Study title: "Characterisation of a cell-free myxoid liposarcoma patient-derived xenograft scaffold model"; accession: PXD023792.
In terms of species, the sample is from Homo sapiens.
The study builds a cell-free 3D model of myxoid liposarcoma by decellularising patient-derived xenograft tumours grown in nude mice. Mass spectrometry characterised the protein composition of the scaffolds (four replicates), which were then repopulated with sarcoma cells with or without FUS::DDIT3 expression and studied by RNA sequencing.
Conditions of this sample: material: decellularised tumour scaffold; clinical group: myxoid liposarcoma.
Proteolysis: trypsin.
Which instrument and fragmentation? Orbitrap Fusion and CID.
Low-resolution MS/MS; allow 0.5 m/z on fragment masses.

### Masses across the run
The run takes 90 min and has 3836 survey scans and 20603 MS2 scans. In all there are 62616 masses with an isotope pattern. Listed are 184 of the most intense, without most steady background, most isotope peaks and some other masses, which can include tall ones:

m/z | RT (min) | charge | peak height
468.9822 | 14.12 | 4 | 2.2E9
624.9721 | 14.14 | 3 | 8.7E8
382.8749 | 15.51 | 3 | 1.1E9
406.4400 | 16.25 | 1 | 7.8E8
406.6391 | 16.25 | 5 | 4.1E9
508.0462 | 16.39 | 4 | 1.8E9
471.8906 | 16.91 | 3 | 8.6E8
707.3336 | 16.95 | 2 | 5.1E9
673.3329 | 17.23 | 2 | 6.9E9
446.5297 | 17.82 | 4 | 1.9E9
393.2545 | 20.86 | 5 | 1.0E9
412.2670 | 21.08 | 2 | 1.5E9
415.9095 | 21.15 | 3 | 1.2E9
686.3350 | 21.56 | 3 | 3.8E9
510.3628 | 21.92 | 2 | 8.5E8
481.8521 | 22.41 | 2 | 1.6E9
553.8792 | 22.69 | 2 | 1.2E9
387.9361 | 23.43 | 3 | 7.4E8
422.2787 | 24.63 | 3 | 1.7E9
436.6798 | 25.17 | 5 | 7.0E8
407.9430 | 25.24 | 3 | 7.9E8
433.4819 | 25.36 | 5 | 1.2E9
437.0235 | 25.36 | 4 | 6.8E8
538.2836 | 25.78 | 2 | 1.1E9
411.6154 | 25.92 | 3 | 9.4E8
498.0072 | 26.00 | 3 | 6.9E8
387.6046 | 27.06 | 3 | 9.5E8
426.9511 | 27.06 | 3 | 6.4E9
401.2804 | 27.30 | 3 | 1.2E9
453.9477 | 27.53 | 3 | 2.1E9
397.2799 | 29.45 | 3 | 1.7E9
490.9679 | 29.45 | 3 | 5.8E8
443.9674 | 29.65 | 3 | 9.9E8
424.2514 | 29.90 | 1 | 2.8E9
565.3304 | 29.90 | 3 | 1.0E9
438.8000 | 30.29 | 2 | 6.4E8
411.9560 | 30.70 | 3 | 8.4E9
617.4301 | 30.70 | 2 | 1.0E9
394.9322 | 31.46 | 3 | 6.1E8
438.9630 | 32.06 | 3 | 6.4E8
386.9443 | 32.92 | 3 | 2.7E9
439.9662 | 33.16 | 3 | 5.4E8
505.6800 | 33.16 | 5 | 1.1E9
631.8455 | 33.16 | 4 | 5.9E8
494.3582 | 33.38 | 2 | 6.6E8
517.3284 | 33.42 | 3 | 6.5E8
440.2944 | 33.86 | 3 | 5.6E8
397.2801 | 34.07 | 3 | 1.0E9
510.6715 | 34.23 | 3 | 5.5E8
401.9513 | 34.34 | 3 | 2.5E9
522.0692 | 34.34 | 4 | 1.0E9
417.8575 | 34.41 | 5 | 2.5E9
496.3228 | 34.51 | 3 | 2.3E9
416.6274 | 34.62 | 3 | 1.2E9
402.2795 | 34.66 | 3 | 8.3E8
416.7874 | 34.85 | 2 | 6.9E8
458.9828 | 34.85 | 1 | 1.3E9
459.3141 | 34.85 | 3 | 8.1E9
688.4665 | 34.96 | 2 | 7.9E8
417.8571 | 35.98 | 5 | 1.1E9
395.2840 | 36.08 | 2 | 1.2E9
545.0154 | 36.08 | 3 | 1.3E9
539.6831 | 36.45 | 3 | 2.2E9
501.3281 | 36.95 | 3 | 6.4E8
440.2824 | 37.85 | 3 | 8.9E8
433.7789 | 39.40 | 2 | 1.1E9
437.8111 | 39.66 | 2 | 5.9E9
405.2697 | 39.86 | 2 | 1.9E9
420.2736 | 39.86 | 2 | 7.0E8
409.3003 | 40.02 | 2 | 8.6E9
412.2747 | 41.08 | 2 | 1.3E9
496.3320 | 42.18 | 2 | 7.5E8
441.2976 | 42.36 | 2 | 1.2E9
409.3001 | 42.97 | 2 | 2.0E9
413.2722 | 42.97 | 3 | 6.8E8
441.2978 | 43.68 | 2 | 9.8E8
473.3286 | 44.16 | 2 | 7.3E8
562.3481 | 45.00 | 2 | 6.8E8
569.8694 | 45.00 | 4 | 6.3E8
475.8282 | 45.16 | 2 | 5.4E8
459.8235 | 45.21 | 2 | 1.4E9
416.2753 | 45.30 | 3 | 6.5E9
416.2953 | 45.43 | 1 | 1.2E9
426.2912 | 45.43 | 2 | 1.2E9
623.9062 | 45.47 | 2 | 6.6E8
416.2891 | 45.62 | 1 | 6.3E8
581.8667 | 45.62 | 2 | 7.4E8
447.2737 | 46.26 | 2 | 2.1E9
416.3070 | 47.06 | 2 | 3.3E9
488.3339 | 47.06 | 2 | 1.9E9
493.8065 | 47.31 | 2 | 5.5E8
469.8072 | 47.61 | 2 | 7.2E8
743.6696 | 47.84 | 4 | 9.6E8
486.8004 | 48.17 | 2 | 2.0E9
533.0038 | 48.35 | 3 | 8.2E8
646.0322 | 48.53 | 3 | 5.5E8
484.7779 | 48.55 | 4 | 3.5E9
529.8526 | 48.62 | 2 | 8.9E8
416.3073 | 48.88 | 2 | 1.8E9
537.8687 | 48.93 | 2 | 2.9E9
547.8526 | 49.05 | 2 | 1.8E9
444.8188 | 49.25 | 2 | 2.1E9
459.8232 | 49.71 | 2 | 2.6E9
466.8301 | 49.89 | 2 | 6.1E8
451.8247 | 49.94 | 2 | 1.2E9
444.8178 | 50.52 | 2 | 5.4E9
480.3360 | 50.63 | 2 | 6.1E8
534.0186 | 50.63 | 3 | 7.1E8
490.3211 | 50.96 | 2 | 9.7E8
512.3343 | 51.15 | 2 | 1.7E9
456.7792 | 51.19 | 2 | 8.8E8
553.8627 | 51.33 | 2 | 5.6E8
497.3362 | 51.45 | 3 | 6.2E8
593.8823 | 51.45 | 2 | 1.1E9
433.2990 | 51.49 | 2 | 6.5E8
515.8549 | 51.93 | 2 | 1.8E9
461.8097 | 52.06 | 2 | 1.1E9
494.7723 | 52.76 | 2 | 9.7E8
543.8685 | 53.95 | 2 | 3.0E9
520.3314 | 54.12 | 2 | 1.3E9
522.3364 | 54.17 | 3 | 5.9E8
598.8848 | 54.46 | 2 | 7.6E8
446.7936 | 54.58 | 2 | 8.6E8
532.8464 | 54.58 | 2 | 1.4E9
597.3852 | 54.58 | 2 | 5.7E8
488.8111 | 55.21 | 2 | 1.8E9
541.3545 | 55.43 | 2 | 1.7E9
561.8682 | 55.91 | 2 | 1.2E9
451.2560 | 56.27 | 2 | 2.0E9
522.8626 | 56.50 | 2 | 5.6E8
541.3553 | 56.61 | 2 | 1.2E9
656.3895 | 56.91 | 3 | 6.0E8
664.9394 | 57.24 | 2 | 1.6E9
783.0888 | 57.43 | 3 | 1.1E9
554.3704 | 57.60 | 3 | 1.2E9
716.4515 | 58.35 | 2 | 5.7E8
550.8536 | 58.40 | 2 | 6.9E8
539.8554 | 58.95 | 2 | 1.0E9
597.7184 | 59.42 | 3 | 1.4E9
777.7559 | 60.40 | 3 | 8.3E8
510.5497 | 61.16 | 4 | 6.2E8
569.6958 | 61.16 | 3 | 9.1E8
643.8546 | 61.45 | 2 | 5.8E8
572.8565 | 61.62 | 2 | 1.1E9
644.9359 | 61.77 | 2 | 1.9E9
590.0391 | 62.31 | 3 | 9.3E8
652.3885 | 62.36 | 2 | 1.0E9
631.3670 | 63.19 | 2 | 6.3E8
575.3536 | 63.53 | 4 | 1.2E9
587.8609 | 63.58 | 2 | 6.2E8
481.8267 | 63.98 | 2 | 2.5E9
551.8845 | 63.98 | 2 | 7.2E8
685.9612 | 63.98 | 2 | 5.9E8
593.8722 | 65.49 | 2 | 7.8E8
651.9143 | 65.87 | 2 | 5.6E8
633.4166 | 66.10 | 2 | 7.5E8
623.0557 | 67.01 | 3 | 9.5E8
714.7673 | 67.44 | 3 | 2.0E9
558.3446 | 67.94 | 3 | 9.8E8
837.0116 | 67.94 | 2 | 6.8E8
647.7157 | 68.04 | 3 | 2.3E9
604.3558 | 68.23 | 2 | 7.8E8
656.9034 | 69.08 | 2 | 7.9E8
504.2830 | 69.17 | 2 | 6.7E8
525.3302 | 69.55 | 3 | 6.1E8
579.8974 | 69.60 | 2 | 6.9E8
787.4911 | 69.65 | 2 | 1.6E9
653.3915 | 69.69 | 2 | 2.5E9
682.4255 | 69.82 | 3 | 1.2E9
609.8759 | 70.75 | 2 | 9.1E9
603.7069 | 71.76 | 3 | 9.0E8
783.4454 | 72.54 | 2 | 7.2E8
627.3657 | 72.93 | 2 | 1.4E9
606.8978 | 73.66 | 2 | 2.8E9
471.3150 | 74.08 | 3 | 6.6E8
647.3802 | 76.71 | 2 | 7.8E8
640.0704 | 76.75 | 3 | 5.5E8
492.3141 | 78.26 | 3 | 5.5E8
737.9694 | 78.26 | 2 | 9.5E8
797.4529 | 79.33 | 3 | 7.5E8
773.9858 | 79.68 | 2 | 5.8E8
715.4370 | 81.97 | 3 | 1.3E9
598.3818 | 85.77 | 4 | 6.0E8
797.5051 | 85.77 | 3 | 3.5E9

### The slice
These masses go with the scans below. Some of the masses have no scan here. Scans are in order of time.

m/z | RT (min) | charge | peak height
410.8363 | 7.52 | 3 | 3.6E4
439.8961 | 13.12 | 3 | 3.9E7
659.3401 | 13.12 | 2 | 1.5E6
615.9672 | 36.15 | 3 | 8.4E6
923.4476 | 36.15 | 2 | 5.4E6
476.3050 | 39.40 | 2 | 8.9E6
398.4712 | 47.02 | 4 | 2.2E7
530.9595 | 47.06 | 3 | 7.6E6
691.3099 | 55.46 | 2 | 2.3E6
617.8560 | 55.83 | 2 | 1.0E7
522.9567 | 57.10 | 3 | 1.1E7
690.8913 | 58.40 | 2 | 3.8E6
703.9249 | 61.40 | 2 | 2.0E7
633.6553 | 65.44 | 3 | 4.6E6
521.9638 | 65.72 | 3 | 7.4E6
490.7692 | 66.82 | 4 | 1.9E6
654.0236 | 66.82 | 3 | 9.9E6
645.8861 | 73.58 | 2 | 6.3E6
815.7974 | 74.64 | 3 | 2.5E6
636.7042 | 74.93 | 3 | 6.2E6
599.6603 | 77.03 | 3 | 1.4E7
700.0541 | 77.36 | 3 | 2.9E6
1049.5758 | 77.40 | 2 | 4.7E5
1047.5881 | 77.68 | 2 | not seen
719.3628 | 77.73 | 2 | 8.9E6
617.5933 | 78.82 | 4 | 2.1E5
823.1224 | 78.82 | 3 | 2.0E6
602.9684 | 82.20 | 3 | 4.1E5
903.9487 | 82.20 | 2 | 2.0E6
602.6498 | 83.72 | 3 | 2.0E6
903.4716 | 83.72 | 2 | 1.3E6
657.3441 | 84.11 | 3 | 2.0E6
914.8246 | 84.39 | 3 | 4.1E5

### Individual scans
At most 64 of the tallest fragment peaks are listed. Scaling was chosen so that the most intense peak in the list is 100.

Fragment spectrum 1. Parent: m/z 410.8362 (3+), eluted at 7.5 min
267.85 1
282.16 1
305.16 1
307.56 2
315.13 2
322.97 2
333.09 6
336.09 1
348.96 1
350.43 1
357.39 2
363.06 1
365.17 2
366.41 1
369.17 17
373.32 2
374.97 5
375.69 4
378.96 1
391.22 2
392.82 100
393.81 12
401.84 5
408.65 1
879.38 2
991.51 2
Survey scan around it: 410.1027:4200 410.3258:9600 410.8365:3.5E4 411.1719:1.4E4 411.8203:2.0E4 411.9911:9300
Fragment assignments: no ion series assigned
What it could be: unidentified

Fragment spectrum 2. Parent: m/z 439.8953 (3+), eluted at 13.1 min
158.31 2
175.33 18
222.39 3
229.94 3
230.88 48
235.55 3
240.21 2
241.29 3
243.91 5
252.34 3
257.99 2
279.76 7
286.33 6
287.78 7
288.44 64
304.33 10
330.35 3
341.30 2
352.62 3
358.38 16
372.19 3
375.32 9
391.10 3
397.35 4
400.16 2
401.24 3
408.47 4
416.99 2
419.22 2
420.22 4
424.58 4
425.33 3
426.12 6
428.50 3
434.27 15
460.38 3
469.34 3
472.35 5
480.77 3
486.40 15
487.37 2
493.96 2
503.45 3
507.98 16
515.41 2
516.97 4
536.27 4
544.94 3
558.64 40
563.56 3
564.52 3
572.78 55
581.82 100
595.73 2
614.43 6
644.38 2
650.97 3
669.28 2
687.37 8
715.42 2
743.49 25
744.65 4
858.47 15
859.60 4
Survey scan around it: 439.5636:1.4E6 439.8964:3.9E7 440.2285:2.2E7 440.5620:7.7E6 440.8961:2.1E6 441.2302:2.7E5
Fragment assignments:
m/z 175.33: y1 +R
m/z 304.33: y2 +E
m/z 460.38: y3 +R
m/z 230.88: y3(2+)
m/z 288.44: y4(2+) +D
m/z 358.38: b1 +[+229.1629]-Q
m/z 486.40: b2 +Q
m/z 614.43: b3 +Q
m/z 743.49: b4 +E
m/z 858.47: b5 +D
m/z 507.98: b6(2+) +R
m/z 572.78: b7(2+) +E
m/z 687.37: y5-NH3
m/z 469.34: b2-NH3
m/z 330.35: a1
m/z 434.27: precursor-H2O(3+)
m/z 487.37: b2 13C
m/z 744.65: b4 13C
m/z 859.60: b5 13C
What it could be:
1. [+229.1629]-QQQEDRER (0.99)

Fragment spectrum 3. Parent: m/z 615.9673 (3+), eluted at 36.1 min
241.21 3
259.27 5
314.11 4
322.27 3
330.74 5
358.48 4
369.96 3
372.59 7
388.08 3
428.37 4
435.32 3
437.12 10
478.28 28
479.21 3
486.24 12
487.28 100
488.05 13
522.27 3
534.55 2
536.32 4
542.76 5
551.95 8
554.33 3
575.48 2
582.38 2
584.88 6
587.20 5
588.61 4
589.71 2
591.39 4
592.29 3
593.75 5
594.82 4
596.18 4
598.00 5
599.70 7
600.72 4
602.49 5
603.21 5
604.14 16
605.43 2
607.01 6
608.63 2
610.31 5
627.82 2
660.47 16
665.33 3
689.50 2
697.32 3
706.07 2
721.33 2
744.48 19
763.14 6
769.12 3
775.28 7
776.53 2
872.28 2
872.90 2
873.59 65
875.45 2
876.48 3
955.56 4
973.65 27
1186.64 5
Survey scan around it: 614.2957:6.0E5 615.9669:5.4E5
Fragment assignments:
m/z 322.27: y2 +M[+15.9949]R
m/z 435.32: y3 +L
m/z 660.47: y5 +PQ
m/z 876.48: y7 +TD
m/z 973.65: y8 +P
m/z 487.28: y8(2+)
m/z 551.95: y9(2+) +E
m/z 358.48: b2 +[+229.1629]-GA
m/z 744.48: b5 +QEE
m/z 873.59: b6 +E
m/z 536.32: b8(2+) +PT
m/z 1186.64: b9 +D
m/z 763.14: b12(2+) +PQL
m/z 478.28: y8-H2O(2+)
m/z 259.27: a1
m/z 486.24: b3 or b7(2+)
What it could be:
1. [+229.1629]-GAQEEEPTDPQLM[+15.9949]R (0.99)

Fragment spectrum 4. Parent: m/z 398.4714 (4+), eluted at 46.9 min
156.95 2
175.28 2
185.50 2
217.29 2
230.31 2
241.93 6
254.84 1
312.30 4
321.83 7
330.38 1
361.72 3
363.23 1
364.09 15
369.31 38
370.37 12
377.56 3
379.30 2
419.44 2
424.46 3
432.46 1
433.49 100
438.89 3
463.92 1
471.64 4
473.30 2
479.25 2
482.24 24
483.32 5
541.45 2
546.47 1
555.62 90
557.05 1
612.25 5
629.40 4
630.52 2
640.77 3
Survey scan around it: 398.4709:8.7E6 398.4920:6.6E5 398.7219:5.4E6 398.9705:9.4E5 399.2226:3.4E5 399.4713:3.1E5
Fragment assignments:
m/z 175.28: y1 +R
m/z 312.30: y2 +H
m/z 369.31: y3 +G
m/z 241.93: y4(2+) +L
m/z 629.40: y5 +F
m/z 364.09: y6(2+) +P
m/z 379.30: b1 +[+229.1629]-C[+45.9877]
m/z 433.49: b3(2+) +EK[+229.1629]
m/z 555.62: b5(2+) +PF
m/z 482.24: y4 or b4(2+)
m/z 370.37: y3 13C
What it could be:
1. [+229.1629]-C[+45.9877]EK[+229.1629]PFLGHR (0.99)

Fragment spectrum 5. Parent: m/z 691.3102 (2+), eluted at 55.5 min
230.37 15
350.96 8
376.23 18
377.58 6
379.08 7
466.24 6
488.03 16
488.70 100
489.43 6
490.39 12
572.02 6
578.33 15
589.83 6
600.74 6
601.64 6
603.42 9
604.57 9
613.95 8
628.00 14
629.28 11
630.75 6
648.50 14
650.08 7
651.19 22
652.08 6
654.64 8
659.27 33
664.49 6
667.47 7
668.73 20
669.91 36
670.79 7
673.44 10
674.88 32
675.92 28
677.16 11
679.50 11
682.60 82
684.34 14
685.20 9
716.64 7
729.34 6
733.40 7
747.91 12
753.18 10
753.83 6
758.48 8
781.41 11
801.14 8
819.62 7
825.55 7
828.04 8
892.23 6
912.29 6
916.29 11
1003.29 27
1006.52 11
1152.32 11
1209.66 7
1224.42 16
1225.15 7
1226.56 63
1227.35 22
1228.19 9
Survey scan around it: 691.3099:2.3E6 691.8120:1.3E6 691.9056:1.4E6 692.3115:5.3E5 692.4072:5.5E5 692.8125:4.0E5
Fragment assignments:
m/z 376.23: y1 +K[+229.1629]
m/z 490.39: y2 +N
m/z 753.18: y4 +C[+45.9877]N
m/z 916.29: y5 +Y
m/z 1003.29: y6 +S
m/z 379.08: b1 +[+229.1629]-C[+45.9877]
m/z 466.24: b2 +S
m/z 629.28: b3 +Y
m/z 892.23: b5 +C[+45.9877]N
m/z 1006.52: b6 +N
m/z 350.96: a1
m/z 682.60: precursor-H2O(2+)
What it could be:
1. [+229.1629]-C[+45.9877]SYC[+45.9877]NNK[+229.1629] (0.98)

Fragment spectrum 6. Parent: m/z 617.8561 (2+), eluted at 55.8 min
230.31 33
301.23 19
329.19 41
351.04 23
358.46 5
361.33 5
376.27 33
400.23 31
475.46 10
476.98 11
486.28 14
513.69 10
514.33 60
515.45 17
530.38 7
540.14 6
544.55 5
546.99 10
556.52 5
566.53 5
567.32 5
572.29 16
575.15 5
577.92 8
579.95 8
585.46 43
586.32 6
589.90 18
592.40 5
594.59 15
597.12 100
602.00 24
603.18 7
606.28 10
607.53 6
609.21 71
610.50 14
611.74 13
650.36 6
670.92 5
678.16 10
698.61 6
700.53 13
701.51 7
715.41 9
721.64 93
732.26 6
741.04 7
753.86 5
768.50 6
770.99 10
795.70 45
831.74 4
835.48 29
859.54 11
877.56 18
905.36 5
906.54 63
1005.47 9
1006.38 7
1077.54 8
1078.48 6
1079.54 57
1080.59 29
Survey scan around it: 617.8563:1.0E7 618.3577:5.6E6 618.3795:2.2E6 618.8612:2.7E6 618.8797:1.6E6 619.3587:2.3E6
Fragment assignments:
m/z 376.27: y1 +K[+229.1629]
m/z 475.46: y2 +V
m/z 361.33: y4(2+) +PC[+45.9877]
m/z 835.48: y5 +N
m/z 906.54: y6 +A
m/z 329.19: b1 +[+229.1629]-V
m/z 400.23: b2 +A
m/z 514.33: b3 +N
m/z 859.54: b6 +PC[+45.9877]V
m/z 606.28: y3-H2O
m/z 301.23: a1
m/z 486.28: a3
m/z 609.21: precursor-H2O(2+)
m/z 515.45: b3 13C
What it could be:
1. [+229.1629]-VANPC[+45.9877]VK[+229.1629] (0.95)

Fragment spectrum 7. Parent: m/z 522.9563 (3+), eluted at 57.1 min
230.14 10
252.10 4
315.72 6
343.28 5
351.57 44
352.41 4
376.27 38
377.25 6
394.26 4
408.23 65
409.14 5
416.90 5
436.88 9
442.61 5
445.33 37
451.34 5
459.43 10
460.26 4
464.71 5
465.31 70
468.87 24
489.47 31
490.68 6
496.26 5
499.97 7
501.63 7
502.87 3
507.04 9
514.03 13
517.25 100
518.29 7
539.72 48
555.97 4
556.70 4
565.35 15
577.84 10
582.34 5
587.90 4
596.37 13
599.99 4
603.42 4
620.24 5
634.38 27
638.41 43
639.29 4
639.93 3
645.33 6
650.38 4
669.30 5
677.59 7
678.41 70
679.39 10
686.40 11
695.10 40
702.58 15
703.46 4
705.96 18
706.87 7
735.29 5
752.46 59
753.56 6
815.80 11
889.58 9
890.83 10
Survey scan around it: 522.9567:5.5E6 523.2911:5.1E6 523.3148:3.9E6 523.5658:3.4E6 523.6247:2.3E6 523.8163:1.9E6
Fragment assignments:
m/z 376.27: y1 +K[+229.1629]
m/z 489.47: y2 +L
m/z 638.41: y3 +C[+45.9877]
m/z 752.46: y4 +N
m/z 889.58: y5 +H
m/z 445.33: y5(2+)
m/z 565.35: b3 +[+229.1629]-ATY
m/z 678.41: b4 +I
m/z 408.23: b5(2+) +H
m/z 465.31: b6(2+) +N
m/z 539.72: b7(2+) +C[+45.9877]
m/z 596.37: b8(2+) +L
m/z 517.25: precursor-H2O(3+)
m/z 377.25: y1 13C
m/z 639.29: y3 13C
m/z 679.39: b4 13C
m/z 753.56: y4 13C
What it could be:
1. [+229.1629]-ATYIHNC[+45.9877]LK[+229.1629] (0.99)

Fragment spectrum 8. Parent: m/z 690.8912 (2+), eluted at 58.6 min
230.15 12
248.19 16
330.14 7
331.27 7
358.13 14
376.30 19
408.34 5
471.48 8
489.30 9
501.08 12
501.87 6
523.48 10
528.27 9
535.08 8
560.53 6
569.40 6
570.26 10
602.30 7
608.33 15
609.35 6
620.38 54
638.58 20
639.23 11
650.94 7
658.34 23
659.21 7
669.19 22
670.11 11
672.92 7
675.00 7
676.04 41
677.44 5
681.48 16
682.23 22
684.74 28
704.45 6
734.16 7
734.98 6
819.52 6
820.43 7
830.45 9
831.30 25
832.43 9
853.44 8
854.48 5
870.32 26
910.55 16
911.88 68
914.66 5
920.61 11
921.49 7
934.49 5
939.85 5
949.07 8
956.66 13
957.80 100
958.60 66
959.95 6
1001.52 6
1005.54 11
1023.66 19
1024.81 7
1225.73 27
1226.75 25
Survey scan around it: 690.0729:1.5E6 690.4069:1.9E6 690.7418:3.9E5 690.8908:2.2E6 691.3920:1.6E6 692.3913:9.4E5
Fragment assignments:
m/z 376.30: y1 +K[+229.1629]
m/z 489.30: y2 +L
m/z 560.53: y3 +A
m/z 704.45: y5 +GS
m/z 853.44: y6 +C[+45.9877]
m/z 910.55: y7 +G
m/z 1023.66: y8 +L
m/z 358.13: b1 +[+229.1629]-Q
m/z 528.27: b3 +LG
m/z 677.44: b4 +C[+45.9877]
m/z 1005.54: b8
m/z 330.14: a1
m/z 471.48: b2 or y2-H2O
m/z 682.23: precursor-H2O(2+)
m/z 1024.81: y8 13C
What it could be:
1. [+229.1629]-QLGC[+45.9877]GSALK[+229.1629] (0.90)

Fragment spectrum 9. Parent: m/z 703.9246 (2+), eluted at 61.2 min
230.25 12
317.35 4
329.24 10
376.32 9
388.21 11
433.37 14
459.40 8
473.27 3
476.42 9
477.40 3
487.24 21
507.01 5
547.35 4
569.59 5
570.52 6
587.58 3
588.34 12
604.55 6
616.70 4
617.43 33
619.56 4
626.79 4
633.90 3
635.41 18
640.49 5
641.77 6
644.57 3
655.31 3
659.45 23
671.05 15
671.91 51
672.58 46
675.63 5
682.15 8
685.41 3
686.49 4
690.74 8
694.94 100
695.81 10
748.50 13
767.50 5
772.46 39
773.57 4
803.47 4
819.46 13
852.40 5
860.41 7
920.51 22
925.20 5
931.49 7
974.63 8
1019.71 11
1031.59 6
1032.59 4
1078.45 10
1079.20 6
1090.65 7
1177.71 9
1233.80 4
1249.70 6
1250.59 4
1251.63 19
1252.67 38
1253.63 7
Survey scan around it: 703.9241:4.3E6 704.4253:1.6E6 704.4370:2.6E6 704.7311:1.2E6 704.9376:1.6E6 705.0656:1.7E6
Fragment assignments:
m/z 376.32: y1 +K[+229.1629]
m/z 433.37: y2 +G
m/z 659.45: y4 +LL
m/z 487.24: y7(2+) +ISN
m/z 547.35: b3 +[+229.1629]-GM[+15.9949]I
m/z 748.50: b5 +SN
m/z 974.63: b7 +LL
m/z 1031.59: b8 +G
m/z 694.94: precursor-H2O(2+)
m/z 1032.59: b8 13C
What it could be:
1. [+229.1629]-GM[+15.9949]ISNLLGK[+229.1629] (0.95)

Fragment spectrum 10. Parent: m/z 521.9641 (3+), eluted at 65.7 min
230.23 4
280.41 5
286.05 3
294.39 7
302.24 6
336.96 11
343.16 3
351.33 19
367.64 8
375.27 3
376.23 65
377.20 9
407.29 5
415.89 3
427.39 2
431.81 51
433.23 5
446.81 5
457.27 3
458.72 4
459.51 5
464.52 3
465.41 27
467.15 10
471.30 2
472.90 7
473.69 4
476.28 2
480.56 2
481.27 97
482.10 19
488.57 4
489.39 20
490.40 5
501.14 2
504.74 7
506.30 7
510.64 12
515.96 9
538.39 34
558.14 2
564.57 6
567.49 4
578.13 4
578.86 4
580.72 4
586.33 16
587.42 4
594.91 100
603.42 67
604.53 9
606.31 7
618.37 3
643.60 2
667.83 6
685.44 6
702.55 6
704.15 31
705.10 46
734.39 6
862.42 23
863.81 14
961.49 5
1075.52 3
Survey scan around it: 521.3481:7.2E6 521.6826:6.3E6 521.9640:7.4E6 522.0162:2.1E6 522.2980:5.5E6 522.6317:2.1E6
Fragment assignments:
m/z 376.23: y1 +K[+229.1629]
m/z 489.39: y2 +I
m/z 603.42: y3 +N
m/z 702.55: y4 +V
m/z 415.89: y5(2+) +Q
m/z 457.27: b2 +[+229.1629]-NI
m/z 606.31: b3 +C[+45.9877]
m/z 734.39: b4 +Q
m/z 367.64: b4(2+)
m/z 862.42: b5 +Q
m/z 431.81: b5(2+)
m/z 961.49: b6 +V
m/z 481.27: b6(2+)
m/z 1075.52: b7 +N
m/z 538.39: b7(2+)
m/z 594.91: b8(2+) +I
m/z 515.96: precursor-H2O(3+)
m/z 377.20: y1 13C
m/z 490.40: y2 13C
m/z 604.53: y3 13C
What it could be:
1. [+229.1629]-NIC[+45.9877]QQVNIK[+229.1629] (0.99)

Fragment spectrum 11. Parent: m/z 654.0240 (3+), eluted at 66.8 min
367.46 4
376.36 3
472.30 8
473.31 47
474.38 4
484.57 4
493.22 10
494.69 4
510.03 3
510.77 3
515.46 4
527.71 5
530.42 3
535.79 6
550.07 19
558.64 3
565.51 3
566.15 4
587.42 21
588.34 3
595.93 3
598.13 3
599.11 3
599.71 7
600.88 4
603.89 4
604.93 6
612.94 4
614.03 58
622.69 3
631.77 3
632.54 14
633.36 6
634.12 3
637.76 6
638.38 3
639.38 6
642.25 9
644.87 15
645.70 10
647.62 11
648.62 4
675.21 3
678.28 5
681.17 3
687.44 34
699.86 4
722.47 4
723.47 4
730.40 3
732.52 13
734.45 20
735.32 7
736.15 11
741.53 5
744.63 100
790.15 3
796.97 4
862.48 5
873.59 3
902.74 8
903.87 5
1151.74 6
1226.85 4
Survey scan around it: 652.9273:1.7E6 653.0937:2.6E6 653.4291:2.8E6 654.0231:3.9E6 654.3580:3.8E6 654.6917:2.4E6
Fragment assignments:
m/z 376.36: y1 +K[+229.1629]
m/z 473.31: y2 +P
m/z 587.42: y3 +N
m/z 734.45: y4 +F
m/z 862.48: y5 +Q
m/z 493.22: b7(2+)
m/z 550.07: b8(2+) +L
m/z 614.03: b9(2+) +Q
m/z 687.44: b10(2+) +F
m/z 744.63: b11(2+) +N
m/z 474.38: y2 13C
m/z 588.34: y3 13C
What it could be:
1. [+229.1629]-HTGPITC[+45.9877]LQFNPK[+229.1629] (0.99)

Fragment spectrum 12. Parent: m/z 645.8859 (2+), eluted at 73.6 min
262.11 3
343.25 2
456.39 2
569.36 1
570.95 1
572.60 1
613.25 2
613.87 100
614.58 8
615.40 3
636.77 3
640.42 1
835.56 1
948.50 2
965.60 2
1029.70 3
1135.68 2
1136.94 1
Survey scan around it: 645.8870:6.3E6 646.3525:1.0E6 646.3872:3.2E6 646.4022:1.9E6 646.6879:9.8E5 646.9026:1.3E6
Fragment assignments:
m/z 262.11: y2 +SR
m/z 343.25: b1 +[+229.1629]-L
m/z 640.42: b4 +LLA
m/z 1029.70: b7 +IM[+15.9949]E
m/z 636.77: precursor-H2O(2+)
What it could be:
1. [+229.1629]-LLLAIM[+15.9949]ESR (0.60)
2. [+229.1629]-LLLALM[+15.9949]ESR (0.30)
These differ only by I and L, which have the same mass.

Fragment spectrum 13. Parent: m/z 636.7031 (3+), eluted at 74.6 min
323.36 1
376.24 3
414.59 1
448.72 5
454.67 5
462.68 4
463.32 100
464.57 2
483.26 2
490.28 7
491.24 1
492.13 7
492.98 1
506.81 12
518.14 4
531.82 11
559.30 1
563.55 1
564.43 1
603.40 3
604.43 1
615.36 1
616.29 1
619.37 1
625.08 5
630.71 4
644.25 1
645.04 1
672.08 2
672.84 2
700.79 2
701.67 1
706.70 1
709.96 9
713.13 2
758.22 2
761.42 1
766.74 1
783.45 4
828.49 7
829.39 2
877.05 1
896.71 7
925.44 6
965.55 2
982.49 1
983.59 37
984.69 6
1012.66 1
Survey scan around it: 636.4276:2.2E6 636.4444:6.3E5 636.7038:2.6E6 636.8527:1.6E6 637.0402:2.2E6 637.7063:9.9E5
Fragment assignments:
m/z 376.24: y1 +K[+229.1629]
m/z 490.28: y2 +N
m/z 603.40: y3 +L
m/z 828.49: y5 +PQ
m/z 925.44: y6 +P
m/z 463.32: y6(2+)
m/z 506.81: y7(2+) +S
m/z 783.45: b5
m/z 448.72: b6(2+) +L
m/z 983.59: b7 +S
m/z 709.96: b11(2+)
m/z 483.26: b7-H2O(2+)
m/z 531.82: b8-H2O(2+)
m/z 630.71: precursor-H2O(3+)
m/z 491.24: y2 13C
m/z 604.43: y3 13C
m/z 829.39: y5 13C
m/z 984.69: b7 13C
What it could be:
1. [+229.1629]-VSYGFLSPPQLNK[+229.1629] (0.99)

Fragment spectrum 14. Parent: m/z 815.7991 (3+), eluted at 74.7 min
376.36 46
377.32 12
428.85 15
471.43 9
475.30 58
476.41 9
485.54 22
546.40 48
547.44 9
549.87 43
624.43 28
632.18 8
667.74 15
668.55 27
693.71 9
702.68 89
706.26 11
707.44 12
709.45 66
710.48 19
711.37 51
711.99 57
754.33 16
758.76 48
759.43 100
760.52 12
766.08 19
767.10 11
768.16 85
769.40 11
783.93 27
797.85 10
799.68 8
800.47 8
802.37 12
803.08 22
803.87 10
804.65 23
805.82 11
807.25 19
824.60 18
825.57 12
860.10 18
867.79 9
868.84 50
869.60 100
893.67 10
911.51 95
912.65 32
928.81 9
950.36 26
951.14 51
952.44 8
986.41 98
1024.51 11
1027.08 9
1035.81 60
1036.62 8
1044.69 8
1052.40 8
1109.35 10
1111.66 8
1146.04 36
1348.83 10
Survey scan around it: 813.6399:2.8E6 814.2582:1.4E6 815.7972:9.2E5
Fragment assignments:
m/z 376.36: y1 +K[+229.1629]
m/z 475.30: y2 +V
m/z 546.40: y3 +A
m/z 709.45: y4 +Y
m/z 911.51: y6 +SD
m/z 1024.51: y7 +I
m/z 1111.66: y8 +S
m/z 799.68: b3 +[+229.1629]-K[+229.1629]VI
m/z 428.85: b4(2+) +G
m/z 485.54: b5(2+) +I
m/z 549.87: b6(2+) +E
m/z 624.43: b7(2+) +C[+45.9877]
m/z 711.37: b9(2+) +SS
m/z 768.16: b10(2+) +I
m/z 868.84: b12(2+) +SD
m/z 950.36: b13(2+) +Y
m/z 986.41: b14(2+) +A
m/z 1035.81: b15(2+) +V
m/z 860.10: b12-H2O(2+)
m/z 377.32: y1 13C
m/z 476.41: y2 13C
m/z 547.44: y3 13C
m/z 710.48: y4 13C
m/z 912.65: y6 13C
What it could be:
1. [+229.1629]-K[+229.1629]VIGIEC[+45.9877]SSISDYAVK[+229.1629] (0.99)

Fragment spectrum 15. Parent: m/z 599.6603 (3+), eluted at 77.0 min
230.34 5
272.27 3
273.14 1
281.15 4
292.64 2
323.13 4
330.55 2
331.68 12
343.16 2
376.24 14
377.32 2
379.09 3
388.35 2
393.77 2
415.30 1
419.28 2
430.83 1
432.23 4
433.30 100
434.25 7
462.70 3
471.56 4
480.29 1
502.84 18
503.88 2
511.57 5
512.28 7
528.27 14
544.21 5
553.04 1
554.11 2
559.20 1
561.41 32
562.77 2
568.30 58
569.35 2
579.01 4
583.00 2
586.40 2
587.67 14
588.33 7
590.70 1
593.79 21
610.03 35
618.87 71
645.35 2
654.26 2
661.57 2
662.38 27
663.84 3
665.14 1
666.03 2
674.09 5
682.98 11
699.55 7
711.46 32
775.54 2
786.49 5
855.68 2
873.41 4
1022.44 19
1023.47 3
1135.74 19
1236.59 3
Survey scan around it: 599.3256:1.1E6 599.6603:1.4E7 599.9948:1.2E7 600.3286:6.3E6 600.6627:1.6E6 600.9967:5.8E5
Fragment assignments:
m/z 376.24: y1 +K[+229.1629]
m/z 433.30: y2 +G
m/z 561.41: y3 +Q
m/z 281.15: y3(2+)
m/z 662.38: y4 +T
m/z 331.68: y4(2+)
m/z 775.54: y5 +I
m/z 388.35: y5(2+)
m/z 462.70: y6(2+) +C[+45.9877]
m/z 663.84: y10(2+)
m/z 586.40: b3 +[+229.1629]-LQD
m/z 699.55: b4 +L
m/z 786.49: b5 +S
m/z 873.41: b6 +S
m/z 1022.44: b7 +C[+45.9877]
m/z 1135.74: b8 +I
m/z 568.30: b8(2+)
m/z 1236.59: b9 +T
m/z 618.87: b9(2+)
m/z 682.98: b10(2+) +Q
m/z 711.46: b11(2+) +G
m/z 502.84: b7-H2O(2+)
m/z 610.03: b9-H2O(2+)
m/z 593.79: precursor-H2O(3+)
m/z 377.32: y1 13C
m/z 434.25: y2 13C
m/z 1023.47: b7 13C
What it could be:
1. [+229.1629]-LQDLSSC[+45.9877]ITQGK[+229.1629] (0.99)

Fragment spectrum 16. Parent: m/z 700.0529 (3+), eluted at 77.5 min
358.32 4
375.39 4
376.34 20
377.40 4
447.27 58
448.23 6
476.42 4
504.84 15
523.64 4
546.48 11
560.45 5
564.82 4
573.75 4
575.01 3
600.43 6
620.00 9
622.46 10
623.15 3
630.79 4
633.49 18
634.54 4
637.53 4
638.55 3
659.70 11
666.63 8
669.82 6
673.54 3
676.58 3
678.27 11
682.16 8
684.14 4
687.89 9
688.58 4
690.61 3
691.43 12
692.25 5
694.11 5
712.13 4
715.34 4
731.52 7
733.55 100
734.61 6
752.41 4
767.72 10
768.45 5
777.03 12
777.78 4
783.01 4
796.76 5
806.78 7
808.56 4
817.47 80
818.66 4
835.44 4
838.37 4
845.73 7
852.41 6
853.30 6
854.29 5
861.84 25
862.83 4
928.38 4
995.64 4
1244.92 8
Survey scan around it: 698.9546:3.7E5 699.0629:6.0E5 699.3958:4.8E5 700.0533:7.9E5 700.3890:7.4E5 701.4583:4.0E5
Fragment assignments:
m/z 376.34: y1 +K[+229.1629]
m/z 447.27: y2 +A
m/z 546.48: y3 +V
m/z 633.49: y4 +S
m/z 995.64: b6
m/z 620.00: b9(2+) +GGE
m/z 777.03: b12(2+) +NLS
m/z 817.47: b13-H2O(2+)
m/z 733.55: b4 or b11(2+)
m/z 861.84: b14(2+) or y14-H2O(2+)
m/z 377.40: y1 13C
m/z 448.23: y2 13C
m/z 634.54: y4 13C
What it could be:
1. [+229.1629]-QIVYC[+45.9877]IGGENLSVAK[+229.1629] (0.99)

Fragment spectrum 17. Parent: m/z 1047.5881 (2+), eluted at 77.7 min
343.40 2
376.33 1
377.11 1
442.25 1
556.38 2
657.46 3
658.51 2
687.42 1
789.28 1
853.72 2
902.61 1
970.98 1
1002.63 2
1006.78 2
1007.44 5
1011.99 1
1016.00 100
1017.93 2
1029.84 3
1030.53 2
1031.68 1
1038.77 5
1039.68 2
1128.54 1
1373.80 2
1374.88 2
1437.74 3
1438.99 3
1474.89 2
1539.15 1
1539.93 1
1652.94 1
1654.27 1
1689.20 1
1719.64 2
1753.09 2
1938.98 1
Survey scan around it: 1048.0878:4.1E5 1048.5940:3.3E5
Fragment assignments:
m/z 376.33: y1 +K[+229.1629]
m/z 1437.74: y10
m/z 657.46: b4
m/z 1029.84: b7 +PFQ
m/z 1038.77: precursor-H2O(2+)
What it could be:
1. [+229.1629]-IVNTPFQVLM[+15.9949]NSEK[+229.1629] (0.90)

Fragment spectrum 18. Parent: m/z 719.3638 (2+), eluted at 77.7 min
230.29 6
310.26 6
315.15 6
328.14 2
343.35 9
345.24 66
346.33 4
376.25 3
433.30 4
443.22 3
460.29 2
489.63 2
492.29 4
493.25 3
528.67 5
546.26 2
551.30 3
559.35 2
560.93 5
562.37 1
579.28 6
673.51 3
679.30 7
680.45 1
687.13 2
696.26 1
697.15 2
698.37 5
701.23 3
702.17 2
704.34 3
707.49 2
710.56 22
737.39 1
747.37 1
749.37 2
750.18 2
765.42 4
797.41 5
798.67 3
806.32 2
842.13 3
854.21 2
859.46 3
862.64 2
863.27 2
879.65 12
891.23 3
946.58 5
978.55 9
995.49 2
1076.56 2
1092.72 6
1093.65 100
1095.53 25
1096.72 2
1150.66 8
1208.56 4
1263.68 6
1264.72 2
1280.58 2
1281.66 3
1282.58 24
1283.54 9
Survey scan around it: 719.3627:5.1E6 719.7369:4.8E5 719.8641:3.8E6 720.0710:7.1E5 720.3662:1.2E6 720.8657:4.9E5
Fragment assignments:
m/z 345.24: y3 +GLR
m/z 460.29: y4 +D
m/z 559.35: y5 +V
m/z 673.51: y6 +N
m/z 859.46: y7 +W
m/z 946.58: y8 +S
m/z 1095.53: y9 +C[+45.9877]
m/z 343.35: b1 +[+229.1629]-I
m/z 492.29: b2 +C[+45.9877]
m/z 579.28: b3 +S
m/z 765.42: b4 +W
m/z 879.65: b5 +N
m/z 978.55: b6 +V
m/z 1093.65: b7 +D
m/z 1150.66: b8 +G
m/z 1263.68: b9 +L
m/z 443.22: y4-NH3
m/z 1076.56: b7-NH3
m/z 551.30: a3
m/z 710.56: precursor-H2O(2+)
m/z 1096.72: y9 13C
m/z 1264.72: b9 13C
What it could be:
1. [+229.1629]-IC[+45.9877]SWNVDGLR (0.99)

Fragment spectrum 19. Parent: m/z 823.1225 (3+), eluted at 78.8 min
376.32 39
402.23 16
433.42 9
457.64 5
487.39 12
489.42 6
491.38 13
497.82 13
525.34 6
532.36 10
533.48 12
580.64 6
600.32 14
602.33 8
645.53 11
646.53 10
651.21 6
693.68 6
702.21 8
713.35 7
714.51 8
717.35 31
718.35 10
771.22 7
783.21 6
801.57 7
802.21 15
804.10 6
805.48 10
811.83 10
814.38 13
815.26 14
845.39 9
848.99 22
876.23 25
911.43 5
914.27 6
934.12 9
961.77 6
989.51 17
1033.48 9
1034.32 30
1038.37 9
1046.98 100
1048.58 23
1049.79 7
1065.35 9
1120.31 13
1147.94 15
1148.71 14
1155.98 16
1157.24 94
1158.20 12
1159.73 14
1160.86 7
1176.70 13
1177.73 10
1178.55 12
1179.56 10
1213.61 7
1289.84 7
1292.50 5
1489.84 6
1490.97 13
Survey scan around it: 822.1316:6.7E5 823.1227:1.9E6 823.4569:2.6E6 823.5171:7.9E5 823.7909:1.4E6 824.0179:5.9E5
Fragment assignments:
m/z 376.32: y1 +K[+229.1629]
m/z 491.38: y2 +D
m/z 961.77: y4 +IK[+229.1629]
m/z 1048.58: y5 +S
m/z 1176.70: y6 +Q
m/z 1289.84: y7 +I
m/z 645.53: y7(2+)
m/z 702.21: y8(2+) +L
m/z 811.83: y10(2+) +C[+45.9877]A
m/z 876.23: y11(2+) +Q
m/z 1033.48: y14(2+) +SID
m/z 402.23: b2 +[+229.1629]-GD
m/z 489.42: b3 +S
m/z 602.33: b4 +I
m/z 717.35: b5 +D
m/z 845.39: b6 +Q
m/z 497.82: b7(2+) +C[+45.9877]
m/z 1065.35: b8 +A
m/z 533.48: b8(2+)
m/z 1178.55: b9 +L
m/z 989.51: b14(2+)
m/z 1046.98: b15(2+) +D
m/z 1159.73: y6-NH3
m/z 801.57: b13-H2O(2+)
m/z 718.35: b5 13C
m/z 1160.86: y6-NH3 13C
m/z 1177.73: y6 13C
m/z 1179.56: b9 13C
What it could be:
1. [+229.1629]-GDSIDQC[+45.9877]ALIQSIK[+229.1629]DK[+229.1629] (0.99)

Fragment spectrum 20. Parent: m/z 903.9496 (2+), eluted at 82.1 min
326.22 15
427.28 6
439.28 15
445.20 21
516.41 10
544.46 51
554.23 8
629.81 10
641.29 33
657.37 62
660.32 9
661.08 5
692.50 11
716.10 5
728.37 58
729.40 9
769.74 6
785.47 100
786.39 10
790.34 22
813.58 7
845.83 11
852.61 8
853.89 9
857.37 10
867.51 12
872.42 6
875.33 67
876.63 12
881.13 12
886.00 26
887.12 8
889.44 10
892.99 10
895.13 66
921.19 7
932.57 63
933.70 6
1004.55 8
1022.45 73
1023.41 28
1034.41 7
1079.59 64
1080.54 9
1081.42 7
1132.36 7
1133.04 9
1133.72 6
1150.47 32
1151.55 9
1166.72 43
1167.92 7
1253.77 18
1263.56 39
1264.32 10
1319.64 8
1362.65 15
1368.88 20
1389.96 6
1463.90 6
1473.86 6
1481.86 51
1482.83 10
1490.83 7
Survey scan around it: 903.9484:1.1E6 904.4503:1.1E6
Fragment assignments:
m/z 326.22: y2 +C[+47.9847]R
m/z 439.28: y3 +I
m/z 554.23: y4 +D
m/z 641.29: y5 +S
m/z 728.37: y6 +S
m/z 875.33: y7 +F
m/z 1022.45: y8 +F
m/z 1150.47: y9 +Q
m/z 1263.56: y10 +L
m/z 1362.65: y11 +V
m/z 1490.83: y12 +Q
m/z 445.20: b2 +[+229.1629]-SQ
m/z 544.46: b3 +V
m/z 657.37: b4 +L
m/z 785.47: b5 +Q
m/z 932.57: b6 +F
m/z 1079.59: b7 +F
m/z 1166.72: b8 +S
m/z 1253.77: b9 +S
m/z 1481.86: b11 +DI
m/z 857.37: y7-H2O
m/z 1004.55: y8-H2O
m/z 1132.36: y9-H2O
m/z 427.28: b2-H2O
m/z 1463.90: b11-H2O
m/z 516.41: a3
m/z 895.13: precursor-H2O(2+)
m/z 729.40: y6 13C
m/z 786.39: b5 13C
m/z 933.70: b6 13C
m/z 1023.41: y8 13C
m/z 1080.54: b7 13C
m/z 1151.55: y9 13C
m/z 1482.83: b11 13C
What it could be:
1. [+229.1629]-SQVLQFFSSDIC[+47.9847]R (0.90)

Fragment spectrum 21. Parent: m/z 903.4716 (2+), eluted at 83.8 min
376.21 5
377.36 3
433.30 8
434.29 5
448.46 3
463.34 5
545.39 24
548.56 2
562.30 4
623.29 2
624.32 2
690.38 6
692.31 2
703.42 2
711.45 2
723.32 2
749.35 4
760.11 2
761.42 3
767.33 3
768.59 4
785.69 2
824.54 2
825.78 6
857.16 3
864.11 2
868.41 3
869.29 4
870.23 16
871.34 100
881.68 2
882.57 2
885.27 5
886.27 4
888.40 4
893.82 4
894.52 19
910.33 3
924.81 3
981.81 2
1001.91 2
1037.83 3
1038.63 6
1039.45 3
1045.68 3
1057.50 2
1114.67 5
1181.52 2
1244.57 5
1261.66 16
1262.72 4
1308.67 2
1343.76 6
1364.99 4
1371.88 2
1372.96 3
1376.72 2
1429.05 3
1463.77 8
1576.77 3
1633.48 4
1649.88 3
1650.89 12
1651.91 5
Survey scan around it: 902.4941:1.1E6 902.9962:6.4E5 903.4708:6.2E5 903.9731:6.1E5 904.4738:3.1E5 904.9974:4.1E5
Fragment assignments:
m/z 376.21: y1 +K[+229.1629]
m/z 463.34: y2 +S
m/z 562.30: y3 +V
m/z 690.38: y4 +Q
m/z 761.42: y5 +A
m/z 1057.50: y7 +FC[+45.9877]
m/z 1114.67: y8 +G
m/z 1261.66: y9 +F
m/z 1376.72: y10 +D
m/z 1463.77: y11 +S
m/z 545.39: b3 +[+229.1629]-LSD
m/z 692.31: b4 +F
m/z 749.35: b5 +G
m/z 1045.68: b7 +FC[+45.9877]
m/z 1343.76: b10 +AQV
m/z 894.52: precursor-H2O(2+)
m/z 1262.72: y9 13C
What it could be:
1. [+229.1629]-LSDFGFC[+45.9877]AQVSK[+229.1629] (0.99)

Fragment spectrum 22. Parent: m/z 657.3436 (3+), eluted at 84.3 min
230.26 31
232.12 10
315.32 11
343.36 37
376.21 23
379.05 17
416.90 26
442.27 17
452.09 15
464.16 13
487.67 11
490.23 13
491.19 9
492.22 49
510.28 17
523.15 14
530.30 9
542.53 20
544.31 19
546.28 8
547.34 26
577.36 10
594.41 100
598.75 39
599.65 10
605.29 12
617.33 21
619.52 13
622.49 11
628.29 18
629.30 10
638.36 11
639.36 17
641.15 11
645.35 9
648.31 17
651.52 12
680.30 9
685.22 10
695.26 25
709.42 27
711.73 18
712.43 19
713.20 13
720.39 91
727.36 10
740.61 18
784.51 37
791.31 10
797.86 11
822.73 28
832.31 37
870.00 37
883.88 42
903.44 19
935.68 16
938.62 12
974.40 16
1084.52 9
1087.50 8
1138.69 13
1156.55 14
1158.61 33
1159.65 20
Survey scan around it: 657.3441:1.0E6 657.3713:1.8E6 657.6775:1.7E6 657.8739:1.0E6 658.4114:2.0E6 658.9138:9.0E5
Fragment assignments:
m/z 232.12: y2 +GR
m/z 546.28: y5 +QGE
m/z 695.26: y6 +C[+45.9877]
m/z 832.31: y7 +H
m/z 416.90: y7(2+)
m/z 903.44: y8 +A
m/z 974.40: y9 +A
m/z 487.67: y9(2+)
m/z 1087.50: y10 +L
m/z 544.31: y10(2+)
m/z 622.49: y12(2+) +GV
m/z 784.51: b6
m/z 1138.69: b10
m/z 638.36: b11(2+) +H
m/z 870.00: b15(2+)
m/z 651.52: precursor-H2O(3+)
What it could be:
1. [+229.1629]-VGELVGVLAAHC[+45.9877]QGEGR (0.99)

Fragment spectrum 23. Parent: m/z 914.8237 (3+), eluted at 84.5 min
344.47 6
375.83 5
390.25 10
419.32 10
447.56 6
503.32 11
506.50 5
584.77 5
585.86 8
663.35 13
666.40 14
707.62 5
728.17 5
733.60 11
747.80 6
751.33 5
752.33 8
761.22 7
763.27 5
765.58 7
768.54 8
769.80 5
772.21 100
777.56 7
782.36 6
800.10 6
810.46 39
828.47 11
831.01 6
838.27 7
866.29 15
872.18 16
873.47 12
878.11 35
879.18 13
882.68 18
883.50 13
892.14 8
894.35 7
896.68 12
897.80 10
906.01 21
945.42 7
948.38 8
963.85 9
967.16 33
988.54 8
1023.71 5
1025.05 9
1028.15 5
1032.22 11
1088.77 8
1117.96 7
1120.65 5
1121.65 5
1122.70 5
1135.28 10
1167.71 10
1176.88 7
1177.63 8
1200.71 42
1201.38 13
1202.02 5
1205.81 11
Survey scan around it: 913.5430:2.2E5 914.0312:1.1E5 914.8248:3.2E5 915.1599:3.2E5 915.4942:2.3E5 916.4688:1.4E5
Fragment assignments:
m/z 390.25: y4
m/z 503.32: y5 +I
m/z 988.54: y9
m/z 666.40: y12(2+) +PFV
m/z 772.21: y14(2+) +PN
m/z 967.16: y18(2+)
m/z 663.35: b4
m/z 810.46: b5 +F
m/z 1200.71: b9
m/z 828.47: b13(2+)
m/z 878.11: b14(2+) +V
m/z 1120.65: b18(2+)
m/z 1205.81: b20(2+) +IG
What it could be:
1. [+229.1629]-QASFFPPPVPNPFVQQTQIGSAR (0.90)

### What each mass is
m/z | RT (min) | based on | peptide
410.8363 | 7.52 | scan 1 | unlabelled
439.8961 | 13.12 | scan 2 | [+229.1629]-QQQEDRER
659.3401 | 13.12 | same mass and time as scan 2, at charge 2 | [+229.1629]-QQQEDRER
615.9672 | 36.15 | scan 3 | [+229.1629]-GAQEEEPTDPQLM[+15.9949]R
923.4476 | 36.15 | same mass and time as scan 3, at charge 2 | [+229.1629]-GAQEEEPTDPQLM[+15.9949]R
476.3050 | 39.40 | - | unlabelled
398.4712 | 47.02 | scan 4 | [+229.1629]-C[+45.9877]EK[+229.1629]PFLGHR
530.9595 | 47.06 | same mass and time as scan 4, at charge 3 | [+229.1629]-C[+45.9877]EK[+229.1629]PFLGHR
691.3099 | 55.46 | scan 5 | [+229.1629]-C[+45.9877]SYC[+45.9877]NNK[+229.1629]
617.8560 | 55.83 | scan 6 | [+229.1629]-VANPC[+45.9877]VK[+229.1629]
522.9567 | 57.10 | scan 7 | [+229.1629]-ATYIHNC[+45.9877]LK[+229.1629]
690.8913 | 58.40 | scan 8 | [+229.1629]-QLGC[+45.9877]GSALK[+229.1629]
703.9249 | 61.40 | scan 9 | [+229.1629]-GM[+15.9949]ISNLLGK[+229.1629]
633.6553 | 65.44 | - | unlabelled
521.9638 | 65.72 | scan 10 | [+229.1629]-NIC[+45.9877]QQVNIK[+229.1629]
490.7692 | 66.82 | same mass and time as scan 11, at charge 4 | [+229.1629]-HTGPITC[+45.9877]LQFNPK[+229.1629]
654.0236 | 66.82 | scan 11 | [+229.1629]-HTGPITC[+45.9877]LQFNPK[+229.1629]
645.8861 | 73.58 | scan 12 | [+229.1629]-LLLAIM[+15.9949]ESR (I or L uncertain)
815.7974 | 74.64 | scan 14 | [+229.1629]-K[+229.1629]VIGIEC[+45.9877]SSISDYAVK[+229.1629]
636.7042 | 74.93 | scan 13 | [+229.1629]-VSYGFLSPPQLNK[+229.1629]
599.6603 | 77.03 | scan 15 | [+229.1629]-LQDLSSC[+45.9877]ITQGK[+229.1629]
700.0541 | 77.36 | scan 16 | [+229.1629]-QIVYC[+45.9877]IGGENLSVAK[+229.1629]
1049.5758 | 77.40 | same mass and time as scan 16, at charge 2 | [+229.1629]-QIVYC[+45.9877]IGGENLSVAK[+229.1629]
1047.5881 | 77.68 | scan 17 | [+229.1629]-IVNTPFQVLM[+15.9949]NSEK[+229.1629]
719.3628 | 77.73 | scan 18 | [+229.1629]-IC[+45.9877]SWNVDGLR
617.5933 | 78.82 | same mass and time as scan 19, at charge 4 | [+229.1629]-GDSIDQC[+45.9877]ALIQSIK[+229.1629]DK[+229.1629]
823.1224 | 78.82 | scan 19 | [+229.1629]-GDSIDQC[+45.9877]ALIQSIK[+229.1629]DK[+229.1629]
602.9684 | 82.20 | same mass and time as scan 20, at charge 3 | [+229.1629]-SQVLQFFSSDIC[+47.9847]R
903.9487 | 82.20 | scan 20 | [+229.1629]-SQVLQFFSSDIC[+47.9847]R
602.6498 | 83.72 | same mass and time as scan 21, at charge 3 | [+229.1629]-LSDFGFC[+45.9877]AQVSK[+229.1629]
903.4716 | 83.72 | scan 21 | [+229.1629]-LSDFGFC[+45.9877]AQVSK[+229.1629]
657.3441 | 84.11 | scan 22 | [+229.1629]-VGELVGVLAAHC[+45.9877]QGEGR
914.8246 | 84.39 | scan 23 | [+229.1629]-QASFFPPPVPNPFVQQTQIGSAR